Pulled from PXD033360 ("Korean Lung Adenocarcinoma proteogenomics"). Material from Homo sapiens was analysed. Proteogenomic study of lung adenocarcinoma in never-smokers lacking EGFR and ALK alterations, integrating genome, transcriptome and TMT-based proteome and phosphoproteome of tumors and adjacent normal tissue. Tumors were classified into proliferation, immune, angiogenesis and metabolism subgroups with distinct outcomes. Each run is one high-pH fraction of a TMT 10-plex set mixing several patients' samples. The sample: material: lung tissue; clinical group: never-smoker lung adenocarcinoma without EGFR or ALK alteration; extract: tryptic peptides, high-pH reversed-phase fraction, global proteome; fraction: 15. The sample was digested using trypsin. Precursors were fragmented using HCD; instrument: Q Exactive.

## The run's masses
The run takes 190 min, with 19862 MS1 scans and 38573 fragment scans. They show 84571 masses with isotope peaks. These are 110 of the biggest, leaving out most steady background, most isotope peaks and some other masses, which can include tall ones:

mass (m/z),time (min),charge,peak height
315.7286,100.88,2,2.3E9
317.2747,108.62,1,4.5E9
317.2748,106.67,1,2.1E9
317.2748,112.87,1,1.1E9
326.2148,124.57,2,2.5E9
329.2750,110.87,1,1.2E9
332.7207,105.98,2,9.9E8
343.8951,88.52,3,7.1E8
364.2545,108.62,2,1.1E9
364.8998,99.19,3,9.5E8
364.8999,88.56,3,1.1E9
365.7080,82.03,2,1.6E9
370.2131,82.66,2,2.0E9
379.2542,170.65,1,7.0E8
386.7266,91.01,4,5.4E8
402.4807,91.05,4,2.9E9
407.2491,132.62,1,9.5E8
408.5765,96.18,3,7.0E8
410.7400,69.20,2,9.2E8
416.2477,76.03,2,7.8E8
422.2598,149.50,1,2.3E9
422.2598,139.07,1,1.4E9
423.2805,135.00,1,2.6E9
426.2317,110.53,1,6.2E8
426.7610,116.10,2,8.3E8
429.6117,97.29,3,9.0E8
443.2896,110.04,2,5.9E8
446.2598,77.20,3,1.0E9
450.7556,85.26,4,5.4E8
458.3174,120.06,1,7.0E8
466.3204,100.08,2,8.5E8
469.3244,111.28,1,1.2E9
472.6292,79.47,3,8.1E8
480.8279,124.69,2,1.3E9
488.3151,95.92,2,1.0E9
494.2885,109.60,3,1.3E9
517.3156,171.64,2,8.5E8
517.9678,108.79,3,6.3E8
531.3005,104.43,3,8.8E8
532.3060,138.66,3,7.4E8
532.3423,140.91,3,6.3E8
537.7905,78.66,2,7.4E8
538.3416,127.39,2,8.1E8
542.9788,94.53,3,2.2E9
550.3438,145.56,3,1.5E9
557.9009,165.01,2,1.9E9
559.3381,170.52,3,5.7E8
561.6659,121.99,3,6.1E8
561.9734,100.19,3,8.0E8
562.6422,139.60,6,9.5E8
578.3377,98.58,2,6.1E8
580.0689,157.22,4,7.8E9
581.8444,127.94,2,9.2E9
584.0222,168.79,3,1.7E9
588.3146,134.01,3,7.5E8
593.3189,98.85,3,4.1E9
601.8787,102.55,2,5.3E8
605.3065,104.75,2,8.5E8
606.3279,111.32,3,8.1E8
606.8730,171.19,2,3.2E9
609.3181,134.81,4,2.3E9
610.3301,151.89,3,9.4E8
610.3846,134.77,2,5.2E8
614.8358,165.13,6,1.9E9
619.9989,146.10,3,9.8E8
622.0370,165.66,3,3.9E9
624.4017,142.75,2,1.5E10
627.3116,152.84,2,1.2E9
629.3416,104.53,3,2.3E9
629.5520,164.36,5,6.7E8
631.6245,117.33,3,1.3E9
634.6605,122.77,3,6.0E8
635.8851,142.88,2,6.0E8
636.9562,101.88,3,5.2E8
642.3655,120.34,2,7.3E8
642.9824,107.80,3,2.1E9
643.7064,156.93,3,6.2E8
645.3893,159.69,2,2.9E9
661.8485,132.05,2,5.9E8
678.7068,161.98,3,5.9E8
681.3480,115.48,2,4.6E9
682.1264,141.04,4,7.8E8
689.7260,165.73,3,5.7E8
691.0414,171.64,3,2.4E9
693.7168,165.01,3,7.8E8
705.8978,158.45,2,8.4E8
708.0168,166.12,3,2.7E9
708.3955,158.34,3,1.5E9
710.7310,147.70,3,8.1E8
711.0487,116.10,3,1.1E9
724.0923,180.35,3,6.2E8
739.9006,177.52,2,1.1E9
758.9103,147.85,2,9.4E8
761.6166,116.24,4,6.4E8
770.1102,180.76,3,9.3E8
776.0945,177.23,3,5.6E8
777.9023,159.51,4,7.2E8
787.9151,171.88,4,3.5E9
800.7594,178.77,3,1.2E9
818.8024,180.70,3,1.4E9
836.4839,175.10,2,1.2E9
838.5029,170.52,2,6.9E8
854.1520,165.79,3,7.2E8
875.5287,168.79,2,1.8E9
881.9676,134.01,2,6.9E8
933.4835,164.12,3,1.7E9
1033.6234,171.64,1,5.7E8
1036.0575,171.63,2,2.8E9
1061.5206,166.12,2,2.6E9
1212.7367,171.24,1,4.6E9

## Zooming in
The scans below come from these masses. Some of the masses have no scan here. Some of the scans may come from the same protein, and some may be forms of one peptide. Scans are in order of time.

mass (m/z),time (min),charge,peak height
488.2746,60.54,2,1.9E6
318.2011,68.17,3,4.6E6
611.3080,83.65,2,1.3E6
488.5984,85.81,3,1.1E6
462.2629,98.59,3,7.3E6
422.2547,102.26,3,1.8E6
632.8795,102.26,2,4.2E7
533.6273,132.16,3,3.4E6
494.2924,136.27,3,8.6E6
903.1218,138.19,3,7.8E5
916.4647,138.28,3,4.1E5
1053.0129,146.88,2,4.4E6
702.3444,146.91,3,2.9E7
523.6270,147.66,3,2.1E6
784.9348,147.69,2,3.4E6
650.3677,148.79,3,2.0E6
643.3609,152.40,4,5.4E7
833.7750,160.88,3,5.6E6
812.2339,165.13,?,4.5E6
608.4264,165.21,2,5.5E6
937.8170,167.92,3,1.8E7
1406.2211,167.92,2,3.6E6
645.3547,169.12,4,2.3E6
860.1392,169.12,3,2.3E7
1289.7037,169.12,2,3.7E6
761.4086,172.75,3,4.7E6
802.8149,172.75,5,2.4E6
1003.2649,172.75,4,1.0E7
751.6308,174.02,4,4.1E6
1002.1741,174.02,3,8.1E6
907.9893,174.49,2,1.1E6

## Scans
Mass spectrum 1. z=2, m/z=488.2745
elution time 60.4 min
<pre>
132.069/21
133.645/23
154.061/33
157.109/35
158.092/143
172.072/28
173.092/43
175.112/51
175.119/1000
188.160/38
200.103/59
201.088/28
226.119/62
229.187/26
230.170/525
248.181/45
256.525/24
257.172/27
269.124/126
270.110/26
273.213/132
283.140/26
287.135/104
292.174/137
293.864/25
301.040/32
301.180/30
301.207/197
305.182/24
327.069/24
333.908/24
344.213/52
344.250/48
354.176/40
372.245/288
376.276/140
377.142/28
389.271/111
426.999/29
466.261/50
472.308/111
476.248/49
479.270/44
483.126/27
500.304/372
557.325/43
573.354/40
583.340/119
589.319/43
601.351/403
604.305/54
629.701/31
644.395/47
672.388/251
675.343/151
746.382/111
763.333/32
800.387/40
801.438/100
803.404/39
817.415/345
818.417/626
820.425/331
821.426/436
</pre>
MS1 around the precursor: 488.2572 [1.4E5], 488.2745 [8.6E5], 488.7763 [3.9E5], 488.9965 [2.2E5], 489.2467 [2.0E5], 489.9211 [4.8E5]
Possible sequences:
#1 (tmt)-AAQTAER (0.99)
From: Cdc42-interacting protein 4 (TRIP10, Q15642)
Marked peaks: y1-H2O 157.109, y1-NH3 158.092, internal TA 173.092, y1 175.119, internal AQ 200.103, internal AE 201.088, tag ion 230.170, a1 273.213, y2-NH3 287.135, b1 301.207, a2 344.250, b2 372.245, a3 472.308, y4 476.248, prec-H2O++ 479.270, b3 500.304, a4 573.354, b4-H2O 583.340, b4 601.351, y5 604.305, a5 644.395, b5 672.388, y6 675.343, b6 801.438

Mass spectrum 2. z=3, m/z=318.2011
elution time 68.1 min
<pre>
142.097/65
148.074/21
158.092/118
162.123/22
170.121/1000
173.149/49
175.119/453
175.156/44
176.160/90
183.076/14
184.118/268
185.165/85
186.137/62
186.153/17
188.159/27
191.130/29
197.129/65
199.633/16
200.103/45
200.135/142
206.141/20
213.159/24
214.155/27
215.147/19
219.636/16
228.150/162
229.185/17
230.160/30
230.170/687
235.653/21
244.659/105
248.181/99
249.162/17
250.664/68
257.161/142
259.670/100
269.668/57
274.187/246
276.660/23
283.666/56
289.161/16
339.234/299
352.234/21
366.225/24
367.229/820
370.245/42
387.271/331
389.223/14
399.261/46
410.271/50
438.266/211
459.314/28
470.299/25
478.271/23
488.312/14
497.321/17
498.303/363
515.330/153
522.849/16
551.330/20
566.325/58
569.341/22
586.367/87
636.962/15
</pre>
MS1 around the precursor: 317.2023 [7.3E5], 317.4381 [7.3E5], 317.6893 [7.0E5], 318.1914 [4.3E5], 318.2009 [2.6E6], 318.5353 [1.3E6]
Possible sequences:
#1 (tmt)-HAGAVIR (0.65)
#2 (tmt)-HAGAIVR (0.10)
The order of two neighbouring residues is in doubt.
From: Neurobeachin-like protein 2 (NBEAL2, Q6ZNJ1), if the peptide is right
Marked peaks for the leading candidate: y1-NH3 158.092, y1 175.119, b1++ 184.118, internal VI-CO 185.165, internal AGA 200.103, internal VI 213.159, b2++ 219.636, tag ion 230.170, b4++ 283.666, a1 339.234, b1 367.229, y3-NH3 370.245, y3 387.271, a2 410.271, b2 438.266, y5-NH3 498.303, y5 515.330, b4 566.325, y6-NH3 569.341, y6 586.367

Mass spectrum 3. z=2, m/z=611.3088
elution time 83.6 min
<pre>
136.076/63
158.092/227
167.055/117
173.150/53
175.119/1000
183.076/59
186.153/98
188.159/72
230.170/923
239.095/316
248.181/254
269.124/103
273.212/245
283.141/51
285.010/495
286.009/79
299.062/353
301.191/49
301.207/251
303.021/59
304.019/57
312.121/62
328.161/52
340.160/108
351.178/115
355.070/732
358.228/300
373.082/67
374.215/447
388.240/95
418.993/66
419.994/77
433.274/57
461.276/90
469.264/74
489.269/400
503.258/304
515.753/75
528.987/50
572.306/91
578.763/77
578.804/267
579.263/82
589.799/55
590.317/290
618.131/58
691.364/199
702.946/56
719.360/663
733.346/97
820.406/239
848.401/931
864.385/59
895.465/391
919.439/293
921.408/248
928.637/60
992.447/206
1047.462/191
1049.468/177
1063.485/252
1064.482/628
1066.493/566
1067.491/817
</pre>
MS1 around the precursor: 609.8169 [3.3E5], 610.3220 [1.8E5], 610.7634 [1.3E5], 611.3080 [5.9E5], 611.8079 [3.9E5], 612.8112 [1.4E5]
Possible sequences:
#1 (tmt)-AGMTEEAQR (0.99)
From: Nuclear pore complex protein Nup107 (NUP107, P57740)
Marked peaks: y1-NH3 158.092, y1 175.119, tag ion 230.170, a1 273.212, b1 301.207, b2 358.228, y3 374.215, a3 461.276, b3 489.269, y4 503.258, b4-H2O 572.306, b4 590.317, a5 691.364, b5 719.360, y6 733.346, a6 820.406, b6 848.401, y7 864.385, b7 919.439, y8 921.408

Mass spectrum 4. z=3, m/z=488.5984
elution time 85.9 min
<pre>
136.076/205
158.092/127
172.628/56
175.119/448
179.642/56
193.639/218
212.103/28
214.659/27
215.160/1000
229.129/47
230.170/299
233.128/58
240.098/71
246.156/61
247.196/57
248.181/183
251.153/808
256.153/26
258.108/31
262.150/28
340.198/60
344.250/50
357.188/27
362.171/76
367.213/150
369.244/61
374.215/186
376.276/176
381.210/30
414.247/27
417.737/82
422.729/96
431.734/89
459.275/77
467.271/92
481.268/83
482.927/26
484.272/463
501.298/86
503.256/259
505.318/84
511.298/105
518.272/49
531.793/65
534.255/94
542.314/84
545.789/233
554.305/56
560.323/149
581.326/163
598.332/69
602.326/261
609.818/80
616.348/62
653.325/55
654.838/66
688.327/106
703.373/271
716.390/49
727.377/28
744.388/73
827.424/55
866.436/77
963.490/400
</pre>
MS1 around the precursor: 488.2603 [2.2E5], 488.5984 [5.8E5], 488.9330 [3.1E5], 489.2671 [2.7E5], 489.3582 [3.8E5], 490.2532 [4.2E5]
Possible sequences:
#1 (tmt)-RDPYTVEQAR (0.99)
From: Peroxidasin homolog (PXDN, Q92626)
Marked peaks: immonium Y 136.076, y1-NH3 158.092, y1 175.119, b1++ 193.639, y2-NH3 229.129, tag ion 230.170, internal EQ-H2O 240.098, y2 246.156, b2++ 251.153, internal EQ 258.108, y3-NH3 357.188, internal PYT 362.171, y3 374.215, b4++ 381.210, b5-H2O++ 422.729, b5++ 431.734, b6++ 481.268, prec-NH3+++ 482.927, b2-NH3 484.272, b2 501.298, y4 503.256, b7++ 545.789, b3-NH3 581.326, y5 602.326, b8++ 609.818, y6 703.373, b4-NH3 744.388, y7 866.436, y8 963.490

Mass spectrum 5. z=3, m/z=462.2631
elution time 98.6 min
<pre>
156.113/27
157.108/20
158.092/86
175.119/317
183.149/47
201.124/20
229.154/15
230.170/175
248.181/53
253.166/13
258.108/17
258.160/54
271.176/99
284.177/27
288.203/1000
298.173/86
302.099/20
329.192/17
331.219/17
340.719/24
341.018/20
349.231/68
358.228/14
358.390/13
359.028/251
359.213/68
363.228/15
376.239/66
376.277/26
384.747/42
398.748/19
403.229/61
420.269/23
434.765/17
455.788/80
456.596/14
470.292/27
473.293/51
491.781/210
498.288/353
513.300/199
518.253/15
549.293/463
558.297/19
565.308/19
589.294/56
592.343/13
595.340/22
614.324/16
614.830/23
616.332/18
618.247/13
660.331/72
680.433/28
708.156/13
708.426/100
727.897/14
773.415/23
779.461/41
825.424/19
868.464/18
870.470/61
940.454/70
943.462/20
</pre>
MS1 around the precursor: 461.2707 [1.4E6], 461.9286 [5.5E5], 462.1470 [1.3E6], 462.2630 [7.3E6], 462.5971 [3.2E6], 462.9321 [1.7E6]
Possible sequences:
#1 (tmt)-ERPLAADDLR (0.99)
From: Neurobeachin-like protein 2 (NBEAL2, Q6ZNJ1)
Marked peaks: y1-H2O 157.108, y1-NH3 158.092, y1 175.119, tag ion 230.170, internal AAD 258.108, b2++ 258.160, y2-NH3 271.176, y2 288.203, b3-NH3++ 298.173, internal ADD 302.099, a1 331.219, b1 359.213, b4++ 363.228, b5++ 398.748, y3 403.229, b7++ 491.781, b2-NH3 498.288, y4 518.253, b8++ 549.293, y5 589.294, b3-NH3 595.340, y6 660.331, b4-NH3 708.426, y7 773.415, b5-NH3 779.461, y8 870.470

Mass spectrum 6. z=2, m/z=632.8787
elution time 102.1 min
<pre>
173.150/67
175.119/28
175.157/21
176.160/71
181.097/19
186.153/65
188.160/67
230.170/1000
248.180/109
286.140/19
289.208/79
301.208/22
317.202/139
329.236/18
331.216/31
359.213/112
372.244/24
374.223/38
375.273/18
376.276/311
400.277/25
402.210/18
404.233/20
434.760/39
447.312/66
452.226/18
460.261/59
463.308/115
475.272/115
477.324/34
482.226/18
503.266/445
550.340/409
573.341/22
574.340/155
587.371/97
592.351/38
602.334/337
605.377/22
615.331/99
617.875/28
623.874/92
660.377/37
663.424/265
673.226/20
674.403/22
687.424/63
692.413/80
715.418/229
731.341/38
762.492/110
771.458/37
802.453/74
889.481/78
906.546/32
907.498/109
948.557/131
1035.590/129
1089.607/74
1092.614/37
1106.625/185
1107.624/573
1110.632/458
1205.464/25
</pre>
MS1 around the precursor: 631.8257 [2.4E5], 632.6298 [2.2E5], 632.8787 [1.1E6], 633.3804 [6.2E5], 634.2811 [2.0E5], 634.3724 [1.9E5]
Possible sequences:
#1 (tmt)-SGEVISSK(tmt) (0.99)
From: Neurobeachin-like protein 2 (NBEAL2, Q6ZNJ1)
Marked peaks: tag ion 230.170, internal GEV 286.140, a1 289.208, b1 317.202, b2 374.223, y1 376.276, y2 463.308, a3 475.272, b3 503.266, y3 550.340, a4 574.340, b4 602.334, prec-H2O++ 623.874, y4 663.424, a5 687.424, b5 715.418, y5 762.492, b6 802.453, b7 889.481, y7 948.557

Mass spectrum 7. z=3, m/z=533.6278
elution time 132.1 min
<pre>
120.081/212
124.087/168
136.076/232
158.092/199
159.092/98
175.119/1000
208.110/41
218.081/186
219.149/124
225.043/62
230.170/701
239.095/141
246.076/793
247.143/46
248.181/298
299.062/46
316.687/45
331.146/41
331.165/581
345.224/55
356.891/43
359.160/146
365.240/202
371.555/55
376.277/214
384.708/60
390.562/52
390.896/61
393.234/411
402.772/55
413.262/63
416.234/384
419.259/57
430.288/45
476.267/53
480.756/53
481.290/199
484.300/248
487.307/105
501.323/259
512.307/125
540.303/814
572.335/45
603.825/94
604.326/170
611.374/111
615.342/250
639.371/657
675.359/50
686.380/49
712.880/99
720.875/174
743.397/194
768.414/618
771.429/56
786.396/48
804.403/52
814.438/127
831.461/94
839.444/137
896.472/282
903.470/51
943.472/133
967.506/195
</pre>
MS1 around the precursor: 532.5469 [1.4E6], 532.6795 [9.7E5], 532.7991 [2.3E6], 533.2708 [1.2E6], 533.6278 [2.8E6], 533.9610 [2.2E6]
Possible sequences:
#1 (tmt)-YFVEAGAMAVRR (0.99)
From: T-complex protein 1 subunit alpha (TCP1, P17987)
Marked peaks: immonium F 120.081, immonium Y 136.076, y1-NH3 158.092, y1 175.119, internal FV-CO 219.149, tag ion 230.170, internal FV 247.143, y5++ 316.687, internal AGAM 331.146, a1 365.240, b1 393.234, y3-NH3 413.262, y8++ 416.234, y3 430.288, y9++ 480.756, y4-NH3 484.300, y4 501.323, a2 512.307, b2 540.303, y11++ 603.825, a3 611.374, y5-NH3 615.342, b3 639.371, y6-NH3 686.380, b11++ 712.880, y7-NH3 743.397, b4 768.414, y8-NH3 814.438, y8 831.461, b5 839.444, b6 896.472, y9-NH3 943.472, b7 967.506

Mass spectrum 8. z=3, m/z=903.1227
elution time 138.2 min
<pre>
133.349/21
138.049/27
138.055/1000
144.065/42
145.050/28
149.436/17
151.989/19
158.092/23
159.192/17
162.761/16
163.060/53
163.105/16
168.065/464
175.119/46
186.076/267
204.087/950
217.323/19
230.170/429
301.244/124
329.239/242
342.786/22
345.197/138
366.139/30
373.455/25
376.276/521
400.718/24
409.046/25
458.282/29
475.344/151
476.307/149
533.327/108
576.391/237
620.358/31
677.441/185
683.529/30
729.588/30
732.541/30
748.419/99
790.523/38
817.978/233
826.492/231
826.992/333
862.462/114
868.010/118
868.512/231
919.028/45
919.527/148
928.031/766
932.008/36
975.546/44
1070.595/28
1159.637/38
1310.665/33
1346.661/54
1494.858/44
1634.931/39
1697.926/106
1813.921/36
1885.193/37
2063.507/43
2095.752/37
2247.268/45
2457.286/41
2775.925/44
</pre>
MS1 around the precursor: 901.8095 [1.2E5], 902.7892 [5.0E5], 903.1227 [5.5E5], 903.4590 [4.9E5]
Possible sequences:
#1 (tmt)-VFGSQN(HexNAc2Hex4)LTTVK(tmt) picked at isotope +1 (0.90)
From: Hypoxia up-regulated protein 1 (HYOU1, Q9Y4L1)
Marked peaks: ox HexNAc fragment 138.055, ox HexNAc fragment 144.065, ox HexNAc-2H2O 168.065, ox HexNAc-H2O 186.076, ox HexNAc 204.087, tag ion 230.170, a1 301.244, b1 329.239, ox HexHexNAc 366.139, y1 376.276, y2 475.344, b2 476.307, b3 533.327, y3 576.391, b4 620.358, y4 677.441, b5 748.419, y5 790.523, Y0++ 826.492, Y0++ M+1 826.992, b6 862.462, Y1++ 928.031, b7 975.546, b9-H2O 1159.637

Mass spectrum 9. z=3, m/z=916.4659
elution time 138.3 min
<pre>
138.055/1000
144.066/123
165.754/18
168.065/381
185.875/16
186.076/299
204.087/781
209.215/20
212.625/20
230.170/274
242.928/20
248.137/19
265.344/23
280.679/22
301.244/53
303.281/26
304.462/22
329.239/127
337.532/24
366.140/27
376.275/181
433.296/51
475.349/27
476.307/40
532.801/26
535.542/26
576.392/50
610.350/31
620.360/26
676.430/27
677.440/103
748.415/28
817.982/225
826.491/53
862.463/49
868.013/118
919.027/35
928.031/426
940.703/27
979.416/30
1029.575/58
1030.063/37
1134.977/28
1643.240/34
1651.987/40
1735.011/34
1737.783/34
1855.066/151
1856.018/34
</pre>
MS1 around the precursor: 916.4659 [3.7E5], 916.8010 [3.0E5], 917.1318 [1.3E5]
Possible sequences:
#1 (tmt)-VFGSQN(HexNAc3Hex3)LTTVK(tmt) (0.90)
From: Hypoxia up-regulated protein 1 (HYOU1, Q9Y4L1)
Marked peaks: ox HexNAc fragment 138.055, ox HexNAc fragment 144.066, ox HexNAc-2H2O 168.065, ox HexNAc-H2O 186.076, ox HexNAc 204.087, tag ion 230.170, a1 301.244, b1 329.239, ox HexHexNAc 366.140, y1 376.275, y2 475.349, b2 476.307, y3 576.392, b4 620.360, y4 677.440, b5 748.415, Y0++ 826.491, b6 862.463, Y1++ 928.031, Y2++ 1029.575, Y0 1651.987, Y1 1855.066

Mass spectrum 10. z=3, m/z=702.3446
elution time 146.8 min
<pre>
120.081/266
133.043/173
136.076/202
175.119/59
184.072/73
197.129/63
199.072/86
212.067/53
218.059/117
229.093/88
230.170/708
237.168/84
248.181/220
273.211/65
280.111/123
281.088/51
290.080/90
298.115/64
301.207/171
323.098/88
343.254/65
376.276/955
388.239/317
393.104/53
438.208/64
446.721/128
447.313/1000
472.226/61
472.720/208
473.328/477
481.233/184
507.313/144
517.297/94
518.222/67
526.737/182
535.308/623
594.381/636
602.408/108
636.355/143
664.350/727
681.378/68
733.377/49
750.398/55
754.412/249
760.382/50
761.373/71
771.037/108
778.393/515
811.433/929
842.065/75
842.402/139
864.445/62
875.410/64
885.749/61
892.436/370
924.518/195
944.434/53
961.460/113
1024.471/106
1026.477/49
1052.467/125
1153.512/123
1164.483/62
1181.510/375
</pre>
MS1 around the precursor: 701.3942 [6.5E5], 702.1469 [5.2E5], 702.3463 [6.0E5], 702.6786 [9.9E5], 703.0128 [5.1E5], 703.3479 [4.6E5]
Possible sequences:
#1 (tmt)-ASFENNC(cam)EIGC(cam)FAK(tmt) (0.99)
From: Eukaryotic translation initiation factor 6 (EIF6, P56537)
Marked peaks: immonium F 120.081, immonium C(cam) 133.043, internal GC(cam) 218.059, internal NN 229.093, tag ion 230.170, a1 273.211, internal C(cam)E 290.080, b1 301.207, y1 376.276, b2 388.239, y2 447.313, a3 507.313, b3-H2O 517.297, b3 535.308, y3 594.381, a4 636.355, b4 664.350, a5 750.398, y4 754.412, b5-H2O 760.382, b5-NH3 761.373, b5 778.393, y5 811.433, a6 864.445, b6-NH3 875.410, b6 892.436, y6 924.518, a7 1024.471, b7 1052.467, a8 1153.512, b8-NH3 1164.483, b8 1181.510

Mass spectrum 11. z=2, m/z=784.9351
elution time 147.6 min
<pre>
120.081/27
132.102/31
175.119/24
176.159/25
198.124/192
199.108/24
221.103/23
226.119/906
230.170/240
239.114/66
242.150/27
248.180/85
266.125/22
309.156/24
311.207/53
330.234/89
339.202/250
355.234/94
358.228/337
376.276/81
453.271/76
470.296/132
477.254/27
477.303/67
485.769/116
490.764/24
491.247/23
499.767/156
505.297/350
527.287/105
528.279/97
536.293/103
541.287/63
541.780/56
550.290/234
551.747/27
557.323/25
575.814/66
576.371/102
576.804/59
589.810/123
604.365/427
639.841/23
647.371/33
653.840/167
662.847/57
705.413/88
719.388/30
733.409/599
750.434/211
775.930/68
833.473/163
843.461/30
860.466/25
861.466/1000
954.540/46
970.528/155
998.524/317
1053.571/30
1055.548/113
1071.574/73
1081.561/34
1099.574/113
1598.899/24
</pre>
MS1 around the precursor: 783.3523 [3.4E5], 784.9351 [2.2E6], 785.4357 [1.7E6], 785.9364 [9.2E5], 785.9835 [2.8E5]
Possible sequences:
#1 (tmt)-QFVEQHTPQLL (0.99)
From: Pulmonary surfactant-associated protein B (SFTPB, P07988)
Marked peaks: immonium F 120.081, y1 132.102, internal PQ-CO 198.124, internal TP 199.108, internal HT-H2O 221.103, internal PQ 226.119, tag ion 230.170, internal HT 239.114, internal QL 242.150, internal QH 266.125, a1 330.234, internal PQL 339.202, y3-H2O 355.234, b1 358.228, y4-NH3 453.271, y4 470.296, a2 477.303, b6-H2O++ 490.764, b6++ 499.767, b2 505.297, b7-H2O++ 541.287, b7-NH3++ 541.780, b7++ 550.290, a3 576.371, b8-H2O++ 589.810, b3 604.365, b9-H2O++ 653.840, b9++ 662.847, a4 705.413, b10++ 719.388, b4 733.409, prec-H2O++ 775.930, a5 833.473, b5-H2O 843.461, b5 861.466, a6 970.528, b6 998.524, a7 1071.574, b7-H2O 1081.561, b7 1099.574

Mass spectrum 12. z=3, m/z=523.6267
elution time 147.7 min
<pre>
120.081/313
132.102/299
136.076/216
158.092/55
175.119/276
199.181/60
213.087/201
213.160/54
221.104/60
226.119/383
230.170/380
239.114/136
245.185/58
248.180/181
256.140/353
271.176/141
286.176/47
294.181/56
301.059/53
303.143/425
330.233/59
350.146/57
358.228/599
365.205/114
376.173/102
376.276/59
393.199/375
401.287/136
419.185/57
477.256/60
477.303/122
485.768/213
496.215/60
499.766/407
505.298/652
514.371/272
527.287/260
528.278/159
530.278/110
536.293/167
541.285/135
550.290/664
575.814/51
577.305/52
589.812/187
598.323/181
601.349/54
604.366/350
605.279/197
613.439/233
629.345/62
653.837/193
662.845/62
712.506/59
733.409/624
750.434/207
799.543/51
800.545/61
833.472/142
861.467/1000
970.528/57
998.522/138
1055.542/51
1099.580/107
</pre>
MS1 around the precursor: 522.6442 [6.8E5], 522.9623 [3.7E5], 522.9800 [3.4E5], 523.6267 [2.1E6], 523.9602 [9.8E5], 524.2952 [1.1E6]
Same neutral mass as scan 11, at another charge and at about the same time. Recurring here: that scan's b4, b5, b6, b6++, b7, b7++, b9++ and y1.
Possible sequences:
#1 (tmt)-QFVEQHTPQLL (0.99)
From: Pulmonary surfactant-associated protein B (SFTPB, P07988)
Marked peaks: immonium F 120.081, y1 132.102, internal HT-H2O 221.104, internal PQ 226.119, tag ion 230.170, internal HT 239.114, y2 245.185, a1 330.233, b1 358.228, a2 477.303, internal EQHT 496.215, b6++ 499.766, b2 505.298, b7-H2O++ 541.285, b7++ 550.290, b8-H2O++ 589.812, b3 604.366, b9-H2O++ 653.837, b9++ 662.845, b4 733.409, a5 833.472, b5 861.467, a6 970.528, b6 998.522, b7 1099.580

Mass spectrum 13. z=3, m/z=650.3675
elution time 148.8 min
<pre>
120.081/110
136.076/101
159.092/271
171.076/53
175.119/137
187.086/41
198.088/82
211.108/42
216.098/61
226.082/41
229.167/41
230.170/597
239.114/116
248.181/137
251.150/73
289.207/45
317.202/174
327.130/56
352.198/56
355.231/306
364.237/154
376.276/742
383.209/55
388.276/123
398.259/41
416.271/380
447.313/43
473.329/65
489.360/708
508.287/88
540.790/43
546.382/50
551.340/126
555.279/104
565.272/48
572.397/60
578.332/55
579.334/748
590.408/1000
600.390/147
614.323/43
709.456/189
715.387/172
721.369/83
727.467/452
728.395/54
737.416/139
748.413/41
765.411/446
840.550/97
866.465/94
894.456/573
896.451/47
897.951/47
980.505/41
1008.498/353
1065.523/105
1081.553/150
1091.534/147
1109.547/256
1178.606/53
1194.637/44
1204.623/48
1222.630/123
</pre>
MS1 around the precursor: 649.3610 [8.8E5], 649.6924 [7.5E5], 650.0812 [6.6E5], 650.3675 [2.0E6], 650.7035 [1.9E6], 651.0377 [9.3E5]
Possible sequences:
#1 (tmt)-SVYWENTLHTLK(tmt) (0.99)
From: Nuclear pore complex protein Nup107 (NUP107, P57740)
Marked peaks: immonium Y 136.076, immonium W 159.092, internal NT-H2O 198.088, internal NT 216.098, tag ion 230.170, internal HT 239.114, internal LH 251.150, a1 289.207, b1 317.202, internal TLH 352.198, y4-H2O++ 355.231, y4++ 364.237, y1 376.276, a2 388.276, b2-H2O 398.259, b2 416.271, y2 489.360, a3 551.340, y3-H2O 572.397, b3 579.334, y3 590.408, y4-H2O 709.456, y4 727.467, a4 737.416, b4 765.411, y5 840.550, a5 866.465, b5 894.456, a6 980.505, b6 1008.498, a7 1081.553, b7-H2O 1091.534, b7 1109.547, a8 1194.637, b8-H2O 1204.623, b8 1222.630

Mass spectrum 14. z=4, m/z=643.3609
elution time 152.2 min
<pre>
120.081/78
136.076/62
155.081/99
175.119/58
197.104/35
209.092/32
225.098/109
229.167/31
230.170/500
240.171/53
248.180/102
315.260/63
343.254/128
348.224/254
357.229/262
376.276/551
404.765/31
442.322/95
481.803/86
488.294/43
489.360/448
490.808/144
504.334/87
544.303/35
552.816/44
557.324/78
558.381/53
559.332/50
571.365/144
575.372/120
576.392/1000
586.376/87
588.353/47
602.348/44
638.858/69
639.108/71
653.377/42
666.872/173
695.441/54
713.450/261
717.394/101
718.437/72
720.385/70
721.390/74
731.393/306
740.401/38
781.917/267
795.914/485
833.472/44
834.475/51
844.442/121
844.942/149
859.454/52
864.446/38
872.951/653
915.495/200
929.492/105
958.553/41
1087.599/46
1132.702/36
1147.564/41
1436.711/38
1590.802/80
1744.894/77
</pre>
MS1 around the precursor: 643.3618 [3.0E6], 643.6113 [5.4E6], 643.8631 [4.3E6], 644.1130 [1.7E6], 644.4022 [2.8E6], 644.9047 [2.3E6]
Possible sequences:
#1 (tmt)-LVEFTREVEEEPGIHSLK(tmt) (0.99)
From: Hypoxia up-regulated protein 1 (HYOU1, Q9Y4L1)
Marked peaks: immonium F 120.081, internal PG 155.081, internal HS-CO 197.104, internal HS 225.098, tag ion 230.170, a1 315.260, b1 343.254, y4-H2O++ 348.224, y4++ 357.229, y1 376.276, y5-H2O++ 404.765, b2 442.322, y7-H2O++ 481.803, b6++ 488.294, y2 489.360, y7++ 490.808, b7-NH3++ 544.303, b7++ 552.816, y3-H2O 558.381, b3 571.365, y3 576.392, b8++ 602.348, prec-H2O++++ 638.858, prec-NH3++++ 639.108, b9++ 666.872, y4-H2O 695.441, y4 713.450, b4 718.437, b10++ 731.393, b11++ 795.914, b12++ 844.442, b12++ M+1 844.942, b13++ 872.951, b14++ 929.492, b6-NH3 958.553, b7-NH3 1087.599, b13 1744.894

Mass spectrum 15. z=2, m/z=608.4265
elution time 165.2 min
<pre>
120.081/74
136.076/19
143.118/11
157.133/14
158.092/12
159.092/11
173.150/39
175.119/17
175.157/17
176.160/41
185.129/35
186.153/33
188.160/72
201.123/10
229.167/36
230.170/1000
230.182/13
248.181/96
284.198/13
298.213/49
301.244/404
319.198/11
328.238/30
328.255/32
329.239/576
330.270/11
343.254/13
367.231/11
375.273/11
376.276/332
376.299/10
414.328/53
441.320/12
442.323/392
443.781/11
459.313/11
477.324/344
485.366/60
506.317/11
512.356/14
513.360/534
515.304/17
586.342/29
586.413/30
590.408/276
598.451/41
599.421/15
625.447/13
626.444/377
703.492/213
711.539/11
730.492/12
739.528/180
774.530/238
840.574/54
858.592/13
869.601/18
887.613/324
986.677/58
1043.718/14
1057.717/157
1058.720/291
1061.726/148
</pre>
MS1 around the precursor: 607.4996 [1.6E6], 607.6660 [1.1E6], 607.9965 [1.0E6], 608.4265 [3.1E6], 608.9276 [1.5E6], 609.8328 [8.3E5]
Possible sequences:
#1 (tmt)-VLALLTK(tmt) (0.98)
From: Neurobeachin-like protein 2 (NBEAL2, Q6ZNJ1)
Marked peaks: internal LA-CO 157.133, internal LA 185.129, tag ion 230.170, internal LAL 298.213, a1 301.244, b1 329.239, y1 376.276, a2 414.328, b2 442.323, y2-H2O 459.313, y2 477.324, a3 485.366, b3 513.360, y3 590.408, a4 598.451, prec-H2O++ 599.421, b4 626.444, y4 703.492, b5 739.528, y5 774.530, b6 840.574, y6-H2O 869.601, y6 887.613

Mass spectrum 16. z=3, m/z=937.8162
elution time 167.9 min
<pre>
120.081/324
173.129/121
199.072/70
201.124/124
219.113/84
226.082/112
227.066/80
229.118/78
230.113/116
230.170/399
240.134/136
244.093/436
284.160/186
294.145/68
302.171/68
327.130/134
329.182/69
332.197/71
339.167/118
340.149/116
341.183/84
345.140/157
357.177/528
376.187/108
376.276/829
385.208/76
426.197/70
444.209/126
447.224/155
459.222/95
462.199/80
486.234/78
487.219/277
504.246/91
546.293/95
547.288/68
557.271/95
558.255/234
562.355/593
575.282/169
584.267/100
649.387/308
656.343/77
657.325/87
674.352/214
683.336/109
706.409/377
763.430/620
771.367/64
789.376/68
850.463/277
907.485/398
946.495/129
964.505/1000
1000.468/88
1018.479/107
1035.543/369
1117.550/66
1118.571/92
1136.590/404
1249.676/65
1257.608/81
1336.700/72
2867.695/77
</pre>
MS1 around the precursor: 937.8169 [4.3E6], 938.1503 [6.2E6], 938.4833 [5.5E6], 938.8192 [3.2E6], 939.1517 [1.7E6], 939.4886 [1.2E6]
Possible sequences:
#1 QDLFAVDTQVGTVTSLTAGGSGGSWK(tmt) (0.99)
From: Acylamino-acid-releasing enzyme (APEH, P13798)
Marked peaks: immonium F 120.081, internal TV-CO 173.129, internal TV 201.124, internal FA 219.113, b2-H2O 226.082, b2-NH3 227.066, internal DL 229.118, internal TQ 230.113, tag ion 230.170, b2 244.093, internal TVT-H2O 284.160, internal TVT 302.171, internal DTQ-H2O 327.130, a3 329.182, internal LFA 332.197, b3-H2O 339.167, b3-NH3 340.149, internal DTQ 345.140, b3 357.177, internal DLF 376.187, y1 376.276, internal VDTQ 444.209, internal DLFA 447.224, b4-H2O 486.234, b4-NH3 487.219, b4 504.246, a5 547.288, b5-H2O 557.271, b5-NH3 558.255, y2 562.355, b5 575.282, y3 649.387, b6-H2O 656.343, b6-NH3 657.325, b6 674.352, y4 706.409, y5 763.430, b7-H2O 771.367, b7 789.376, y6 850.463, y7 907.485, y8-H2O 946.495, y8 964.505, b9-H2O 1000.468, b9 1018.479, y9 1035.543, b10 1117.550, y10-H2O 1118.571, y10 1136.590, y11 1249.676, b12-H2O 1257.608, y12 1336.700

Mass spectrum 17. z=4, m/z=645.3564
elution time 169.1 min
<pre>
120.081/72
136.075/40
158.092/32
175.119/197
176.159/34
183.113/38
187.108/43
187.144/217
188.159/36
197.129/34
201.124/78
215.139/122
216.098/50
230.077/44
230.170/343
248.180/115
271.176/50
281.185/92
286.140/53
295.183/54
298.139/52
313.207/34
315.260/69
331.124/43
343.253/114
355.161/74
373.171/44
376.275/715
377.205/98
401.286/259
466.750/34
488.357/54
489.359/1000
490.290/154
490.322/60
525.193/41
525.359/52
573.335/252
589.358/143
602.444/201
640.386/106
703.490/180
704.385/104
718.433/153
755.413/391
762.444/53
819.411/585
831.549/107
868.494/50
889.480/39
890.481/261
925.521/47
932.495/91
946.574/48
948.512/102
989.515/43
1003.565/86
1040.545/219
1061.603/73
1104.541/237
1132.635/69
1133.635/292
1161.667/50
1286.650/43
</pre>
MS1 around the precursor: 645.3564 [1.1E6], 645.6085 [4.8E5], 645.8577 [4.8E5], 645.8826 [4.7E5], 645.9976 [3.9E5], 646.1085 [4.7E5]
Possible sequences:
#1 (tmt)-M(ox)LVDDIGDVTITNDGATILK(tmt) (0.99)
From: T-complex protein 1 subunit alpha (TCP1, P17987)
Marked peaks: internal VT-H2O 183.113, internal TI-CO 187.144, internal TI-H2O 197.129, internal VT 201.124, internal TI 215.139, internal TN 216.098, internal ND 230.077, tag ion 230.170, internal DIG 286.140, internal TND 331.124, internal GDVT 373.171, y1 376.275, b1 377.205, y2 489.359, b2 490.290, b3-CH4SO 525.359, b3 589.358, y3 602.444, b4-CH4SO 640.386, y4 703.490, b4 704.385, b5-CH4SO 755.413, b5 819.411, y6 831.549, b6-CH4SO 868.494, b7-CH4SO 925.521, b6 932.495, y7 946.574, b7 989.515, b8-CH4SO 1040.545, b8 1104.541, y9 1161.667, b10-H2O 1286.650
Probable second peptide in the scan: (tmt)-LFLDGDILR, charge 2, m/z 645.88; its peaks: y1 175.119, y3 401.286, b2 490.322, y5 573.335, b4 718.433, b6 890.481, y8 948.512, b7 1003.565

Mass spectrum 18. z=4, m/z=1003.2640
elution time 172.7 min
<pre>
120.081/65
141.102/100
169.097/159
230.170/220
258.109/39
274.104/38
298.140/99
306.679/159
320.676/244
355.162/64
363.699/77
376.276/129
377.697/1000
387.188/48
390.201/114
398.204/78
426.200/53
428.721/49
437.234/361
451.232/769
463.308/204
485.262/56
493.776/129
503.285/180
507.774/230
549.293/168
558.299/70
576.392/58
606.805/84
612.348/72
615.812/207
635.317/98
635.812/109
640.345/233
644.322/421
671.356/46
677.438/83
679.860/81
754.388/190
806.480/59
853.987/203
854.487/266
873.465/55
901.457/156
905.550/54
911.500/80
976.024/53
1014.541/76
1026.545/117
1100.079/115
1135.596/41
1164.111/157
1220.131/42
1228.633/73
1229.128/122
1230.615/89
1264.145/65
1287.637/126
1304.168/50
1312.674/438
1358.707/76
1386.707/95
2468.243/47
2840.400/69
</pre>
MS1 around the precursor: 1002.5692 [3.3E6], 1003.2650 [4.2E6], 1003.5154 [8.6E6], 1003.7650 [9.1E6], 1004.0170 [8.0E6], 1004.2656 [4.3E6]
Possible sequences:
#1 (tmt)-C(cam)LHNFLTDGVPAEGAFTEDFQGLRAEVETISK(tmt) (0.99)
From: Gasdermin-D (GSDMD, P57764)
Marked peaks: immonium F 120.081, internal PA-CO 141.102, internal PA 169.097, tag ion 230.170, internal AEG 258.109, internal TDG 274.104, internal PAE 298.140, b3++ 320.676, internal PAEG 355.162, y1 376.276, b4++ 377.697, internal LTDG 387.188, b1 390.201, internal PAEGA 426.200, b5++ 451.232, y2 463.308, b2 503.285, b6++ 507.774, b7-H2O++ 549.293, b7++ 558.299, y3 576.392, b8-H2O++ 606.805, a3 612.348, b8++ 615.812, b9-H2O++ 635.317, b9-NH3++ 635.812, b3 640.345, b9++ 644.322, y4 677.438, b4 754.388, y5 806.480, y13++ 853.987, y13++ M+1 854.487, a5 873.465, b5 901.457, y6 905.550, y14++ 911.500, y15++ 976.024, b6 1014.541, y16++ 1026.545, y17++ 1100.079, y18++ 1135.596, y19++ 1164.111, y20++ 1228.633, y20++ M+1 1229.128, b8 1230.615, y21++ 1264.145, b9 1287.637, y22-NH3++ 1304.168, y22++ 1312.674, a10 1358.707, b10 1386.707

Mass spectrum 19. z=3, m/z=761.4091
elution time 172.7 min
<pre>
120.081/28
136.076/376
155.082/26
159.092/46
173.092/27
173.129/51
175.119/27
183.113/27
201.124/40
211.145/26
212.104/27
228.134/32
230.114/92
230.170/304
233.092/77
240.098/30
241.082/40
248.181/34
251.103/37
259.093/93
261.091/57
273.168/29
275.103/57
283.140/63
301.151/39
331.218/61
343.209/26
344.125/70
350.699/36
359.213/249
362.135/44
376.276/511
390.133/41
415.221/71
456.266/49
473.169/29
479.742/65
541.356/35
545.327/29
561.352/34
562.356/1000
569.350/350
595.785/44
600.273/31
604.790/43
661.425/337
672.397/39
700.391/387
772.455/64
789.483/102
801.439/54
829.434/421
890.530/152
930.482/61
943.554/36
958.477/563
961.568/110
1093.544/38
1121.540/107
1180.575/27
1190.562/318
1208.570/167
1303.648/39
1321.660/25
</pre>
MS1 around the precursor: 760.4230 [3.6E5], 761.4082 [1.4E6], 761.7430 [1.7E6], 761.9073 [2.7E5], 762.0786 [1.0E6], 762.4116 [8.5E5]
Possible sequences:
#1 (tmt)-EPLMEEYSIATQVWK(tmt) (0.99)
From: AMP deaminase 2 (AMPD2, Q01433)
Marked peaks: immonium Y 136.076, internal AT-H2O 155.082, immonium W 159.092, internal AT 173.092, internal SI-CO 173.129, internal SI-H2O 183.113, internal SI 201.124, internal PL 211.145, internal TQ-H2O 212.104, internal QV 228.134, internal TQ 230.114, tag ion 230.170, internal YS-H2O 233.092, internal EE-H2O 241.082, internal YS 251.103, internal EE 259.093, internal ME 261.091, y2-NH3++ 273.168, internal ATQ-H2O 283.140, internal ATQ 301.151, y3++ 331.218, b1 359.213, y1 376.276, internal MEE 390.133, b2 456.266, a3 541.356, y2-NH3 545.327, y2 562.356, b3 569.350, internal PLMEE 600.273, y3 661.425, a4 672.397, b4 700.391, y4-NH3 772.455, y4 789.483, a5 801.439, b5 829.434, y5 890.530, a6 930.482, y6-H2O 943.554, b6 958.477, y6 961.568, a7 1093.544, b7 1121.540, a8 1180.575, b8-H2O 1190.562, b8 1208.570, b9-H2O 1303.648, b9 1321.660

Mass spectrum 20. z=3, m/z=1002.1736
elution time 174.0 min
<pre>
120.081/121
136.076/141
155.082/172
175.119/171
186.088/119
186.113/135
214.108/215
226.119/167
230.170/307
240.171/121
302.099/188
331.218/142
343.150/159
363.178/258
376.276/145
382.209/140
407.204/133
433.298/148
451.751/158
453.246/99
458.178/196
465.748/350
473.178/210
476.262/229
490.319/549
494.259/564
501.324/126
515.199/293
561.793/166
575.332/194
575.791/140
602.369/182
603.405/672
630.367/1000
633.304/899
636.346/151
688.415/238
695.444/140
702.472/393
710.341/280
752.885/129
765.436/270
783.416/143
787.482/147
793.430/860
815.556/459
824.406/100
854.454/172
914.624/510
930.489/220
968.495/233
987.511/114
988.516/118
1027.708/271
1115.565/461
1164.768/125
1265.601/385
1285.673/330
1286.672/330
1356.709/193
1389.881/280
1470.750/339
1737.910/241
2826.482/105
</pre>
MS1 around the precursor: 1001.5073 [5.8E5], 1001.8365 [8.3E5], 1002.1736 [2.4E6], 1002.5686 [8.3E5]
Possible sequences:
#1 (tmt)-TLGEYHGYDPGINAGIFNAFATAAFR picked at isotope +2 (0.99)
From: Peroxidasin homolog (PXDN, Q92626)
Marked peaks: immonium F 120.081, immonium Y 136.076, internal PG 155.082, y1 175.119, internal NA 186.088, tag ion 230.170, b1 331.218, internal PGIN 382.209, internal PGINA 453.246, b6++ 465.748, internal HGYD 473.178, b7++ 494.259, b3 501.324, b8++ 575.791, a4 602.369, b4 630.367, b9++ 633.304, y6 636.346, b11++ 710.341, a5 765.436, y7 783.416, b5 793.430, y8 854.454, b6 930.489, y9 968.495, b7 987.511, b7 M+1 988.516, y10 1115.565, b9 1265.601, y12 1285.673, y12 M+1 1286.672, y13 1356.709, y14 1470.750, y17 1737.910

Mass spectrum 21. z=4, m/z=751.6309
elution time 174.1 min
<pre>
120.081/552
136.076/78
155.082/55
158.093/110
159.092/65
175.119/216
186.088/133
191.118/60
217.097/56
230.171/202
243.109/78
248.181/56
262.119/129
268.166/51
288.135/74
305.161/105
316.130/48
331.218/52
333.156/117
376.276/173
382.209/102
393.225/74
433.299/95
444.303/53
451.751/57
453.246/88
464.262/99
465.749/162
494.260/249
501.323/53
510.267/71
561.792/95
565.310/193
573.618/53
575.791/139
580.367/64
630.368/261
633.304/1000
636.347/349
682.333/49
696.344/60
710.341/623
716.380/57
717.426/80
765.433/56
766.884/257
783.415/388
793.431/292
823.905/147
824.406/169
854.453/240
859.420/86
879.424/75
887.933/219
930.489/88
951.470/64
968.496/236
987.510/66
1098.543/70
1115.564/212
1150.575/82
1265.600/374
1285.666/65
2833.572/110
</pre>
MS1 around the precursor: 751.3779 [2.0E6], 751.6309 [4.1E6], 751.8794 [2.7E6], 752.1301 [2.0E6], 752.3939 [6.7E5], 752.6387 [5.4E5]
Possible sequences:
#1 (tmt)-TLGEYHGYDPGINAGIFNAFATAAFR picked at isotope +1 (0.99)
From: Peroxidasin homolog (PXDN, Q92626)
Marked peaks: immonium F 120.081, immonium Y 136.076, internal PG 155.082, y1-NH3 158.093, y1 175.119, internal NA 186.088, tag ion 230.171, internal NAG 243.109, internal FN 262.119, internal PGI 268.166, y2-NH3 305.161, b1 331.218, internal FNA 333.156, internal PGIN 382.209, y3 393.225, b2 444.303, internal PGINA 453.246, y4 464.262, b6++ 465.749, b7++ 494.260, b3 501.323, internal PGINAG 510.267, y5 565.310, b8++ 575.791, b4 630.368, b9++ 633.304, y6 636.347, b11++ 710.341, a5 765.433, b12++ 766.884, y7 783.415, b5 793.431, b13++ 823.905, b13++ M+1 824.406, y8 854.453, b14++ 859.420, b15-NH3++ 879.424, b15++ 887.933, b6 930.489, y9-NH3 951.470, y9 968.496, b7 987.510, y10-NH3 1098.543, y10 1115.564, b8 1150.575, b9 1265.600, y12 1285.666

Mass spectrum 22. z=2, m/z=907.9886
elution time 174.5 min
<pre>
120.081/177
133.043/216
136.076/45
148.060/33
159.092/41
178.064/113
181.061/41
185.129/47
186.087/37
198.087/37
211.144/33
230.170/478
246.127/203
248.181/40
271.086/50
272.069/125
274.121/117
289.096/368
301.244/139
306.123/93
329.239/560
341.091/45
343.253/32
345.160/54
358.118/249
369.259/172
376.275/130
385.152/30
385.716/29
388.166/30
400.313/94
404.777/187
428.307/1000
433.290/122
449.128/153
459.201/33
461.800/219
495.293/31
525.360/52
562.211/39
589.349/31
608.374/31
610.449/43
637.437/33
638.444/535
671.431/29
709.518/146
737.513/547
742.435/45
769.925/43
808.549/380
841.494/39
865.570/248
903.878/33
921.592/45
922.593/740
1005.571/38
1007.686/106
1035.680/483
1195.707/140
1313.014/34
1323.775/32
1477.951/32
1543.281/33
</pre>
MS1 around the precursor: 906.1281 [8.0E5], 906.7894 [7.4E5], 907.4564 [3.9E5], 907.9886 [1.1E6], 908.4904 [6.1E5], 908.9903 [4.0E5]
Possible sequences:
#1 (tmt)-VVPLVAGGIC(cam)QC(cam)LAE (0.99)
From: Pulmonary surfactant-associated protein B (SFTPB, P07988)
Marked peaks: immonium C(cam) 133.043, y1 148.060, internal LA 185.129, internal AGG 186.087, internal PL 211.144, tag ion 230.170, internal IC(cam)-CO 246.127, internal IC(cam) 274.121, internal C(cam)Q 289.096, a1 301.244, b1 329.239, internal C(cam)LA 345.160, internal GGIC(cam) 388.166, a2 400.313, b2 428.307, internal C(cam)QC(cam) 449.128, internal GIC(cam)Q 459.201, internal PLVAGG 495.293, b3 525.360, internal IC(cam)QC(cam) 562.211, a4 610.449, b4 638.444, a5 709.518, b5 737.513, b6 808.549, b7 865.570, b8 922.593, a9 1007.686, b9 1035.680, b10 1195.707, b11 1323.775

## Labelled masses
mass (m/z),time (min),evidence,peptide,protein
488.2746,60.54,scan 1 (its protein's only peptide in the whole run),(tmt)-AAQTAER,TRIP10 (rests on one peptide)
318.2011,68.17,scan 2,(tmt)-HAGAVIR (uncertain),"NBEAL2, if the peptide is right"
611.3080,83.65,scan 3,(tmt)-AGMTEEAQR,NUP107
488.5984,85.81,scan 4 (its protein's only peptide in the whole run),(tmt)-RDPYTVEQAR,PXDN (rests on one peptide)
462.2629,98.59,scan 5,(tmt)-ERPLAADDLR,NBEAL2
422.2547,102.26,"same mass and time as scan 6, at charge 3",(tmt)-SGEVISSK(tmt),NBEAL2
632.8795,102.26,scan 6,(tmt)-SGEVISSK(tmt),NBEAL2
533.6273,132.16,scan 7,(tmt)-YFVEAGAMAVRR,TCP1
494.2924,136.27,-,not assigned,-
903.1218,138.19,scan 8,(tmt)-VFGSQN(HexNAc2Hex4)LTTVK(tmt) picked at isotope +1,HYOU1
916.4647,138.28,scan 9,(tmt)-VFGSQN(HexNAc3Hex3)LTTVK(tmt),HYOU1
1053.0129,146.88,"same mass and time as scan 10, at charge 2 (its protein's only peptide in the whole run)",(tmt)-ASFENNC(cam)EIGC(cam)FAK(tmt),EIF6 (rests on one peptide)
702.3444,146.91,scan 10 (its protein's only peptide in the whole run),(tmt)-ASFENNC(cam)EIGC(cam)FAK(tmt),EIF6 (rests on one peptide)
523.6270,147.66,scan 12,(tmt)-QFVEQHTPQLL,SFTPB
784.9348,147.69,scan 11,(tmt)-QFVEQHTPQLL,SFTPB
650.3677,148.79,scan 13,(tmt)-SVYWENTLHTLK(tmt),NUP107
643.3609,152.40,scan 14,(tmt)-LVEFTREVEEEPGIHSLK(tmt),HYOU1
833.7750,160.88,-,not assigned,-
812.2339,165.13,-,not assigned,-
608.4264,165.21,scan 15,(tmt)-VLALLTK(tmt),NBEAL2
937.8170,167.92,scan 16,QDLFAVDTQVGTVTSLTAGGSGGSWK(tmt),APEH
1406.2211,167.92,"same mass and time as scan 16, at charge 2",QDLFAVDTQVGTVTSLTAGGSGGSWK(tmt),APEH
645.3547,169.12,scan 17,(tmt)-M(ox)LVDDIGDVTITNDGATILK(tmt),TCP1
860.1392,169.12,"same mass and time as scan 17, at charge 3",(tmt)-M(ox)LVDDIGDVTITNDGATILK(tmt),TCP1
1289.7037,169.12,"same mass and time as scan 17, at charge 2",(tmt)-M(ox)LVDDIGDVTITNDGATILK(tmt),TCP1
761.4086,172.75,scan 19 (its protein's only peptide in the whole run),(tmt)-EPLMEEYSIATQVWK(tmt),AMPD2 (rests on one peptide)
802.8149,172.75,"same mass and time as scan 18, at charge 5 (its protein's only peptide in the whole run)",(tmt)-C(cam)LHNFLTDGVPAEGAFTEDFQGLRAEVETISK(tmt),GSDMD (rests on one peptide)
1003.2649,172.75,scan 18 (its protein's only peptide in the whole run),(tmt)-C(cam)LHNFLTDGVPAEGAFTEDFQGLRAEVETISK(tmt),GSDMD (rests on one peptide)
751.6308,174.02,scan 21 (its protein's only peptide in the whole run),(tmt)-TLGEYHGYDPGINAGIFNAFATAAFR picked at isotope +1,PXDN (rests on one peptide)
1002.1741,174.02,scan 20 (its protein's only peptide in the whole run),(tmt)-TLGEYHGYDPGINAGIFNAFATAAFR picked at isotope +2,PXDN (rests on one peptide)
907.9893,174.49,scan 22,(tmt)-VVPLVAGGIC(cam)QC(cam)LAE,SFTPB

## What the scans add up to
- Scans 3 and 13: 2 peptides of Nuclear pore complex protein Nup107 (NUP107, P57740). These scans cover residues 294-305 and 356-364 of its 925 residues.
- Scans 4, 20 and 21: 2 peptides of Peroxidasin homolog (PXDN, Q92626). These scans cover residues 665-674 and 1046-1071 of its 1479 residues.
- Scans 5, 6 and 15: 3 peptides of Neurobeachin-like protein 2 (NBEAL2, Q6ZNJ1). These scans cover residues 107-113, 157-164 and 1078-1087 of its 2754 residues. Scan 2 may belong here too.
- Scans 7 and 17: 2 peptides of T-complex protein 1 subunit alpha (TCP1, P17987). These scans cover residues 44-63 and 299-310 of its 556 residues.
- Scans 8, 9 and 14: 2 peptides of Hypoxia up-regulated protein 1 (HYOU1, Q9Y4L1). These scans cover residues 446-463 and 510-520 of its 999 residues.
- Scans 11, 12 and 22: 2 peptides of Pulmonary surfactant-associated protein B (SFTPB, P07988). These scans cover residues 237-251 and 337-347 of its 381 residues.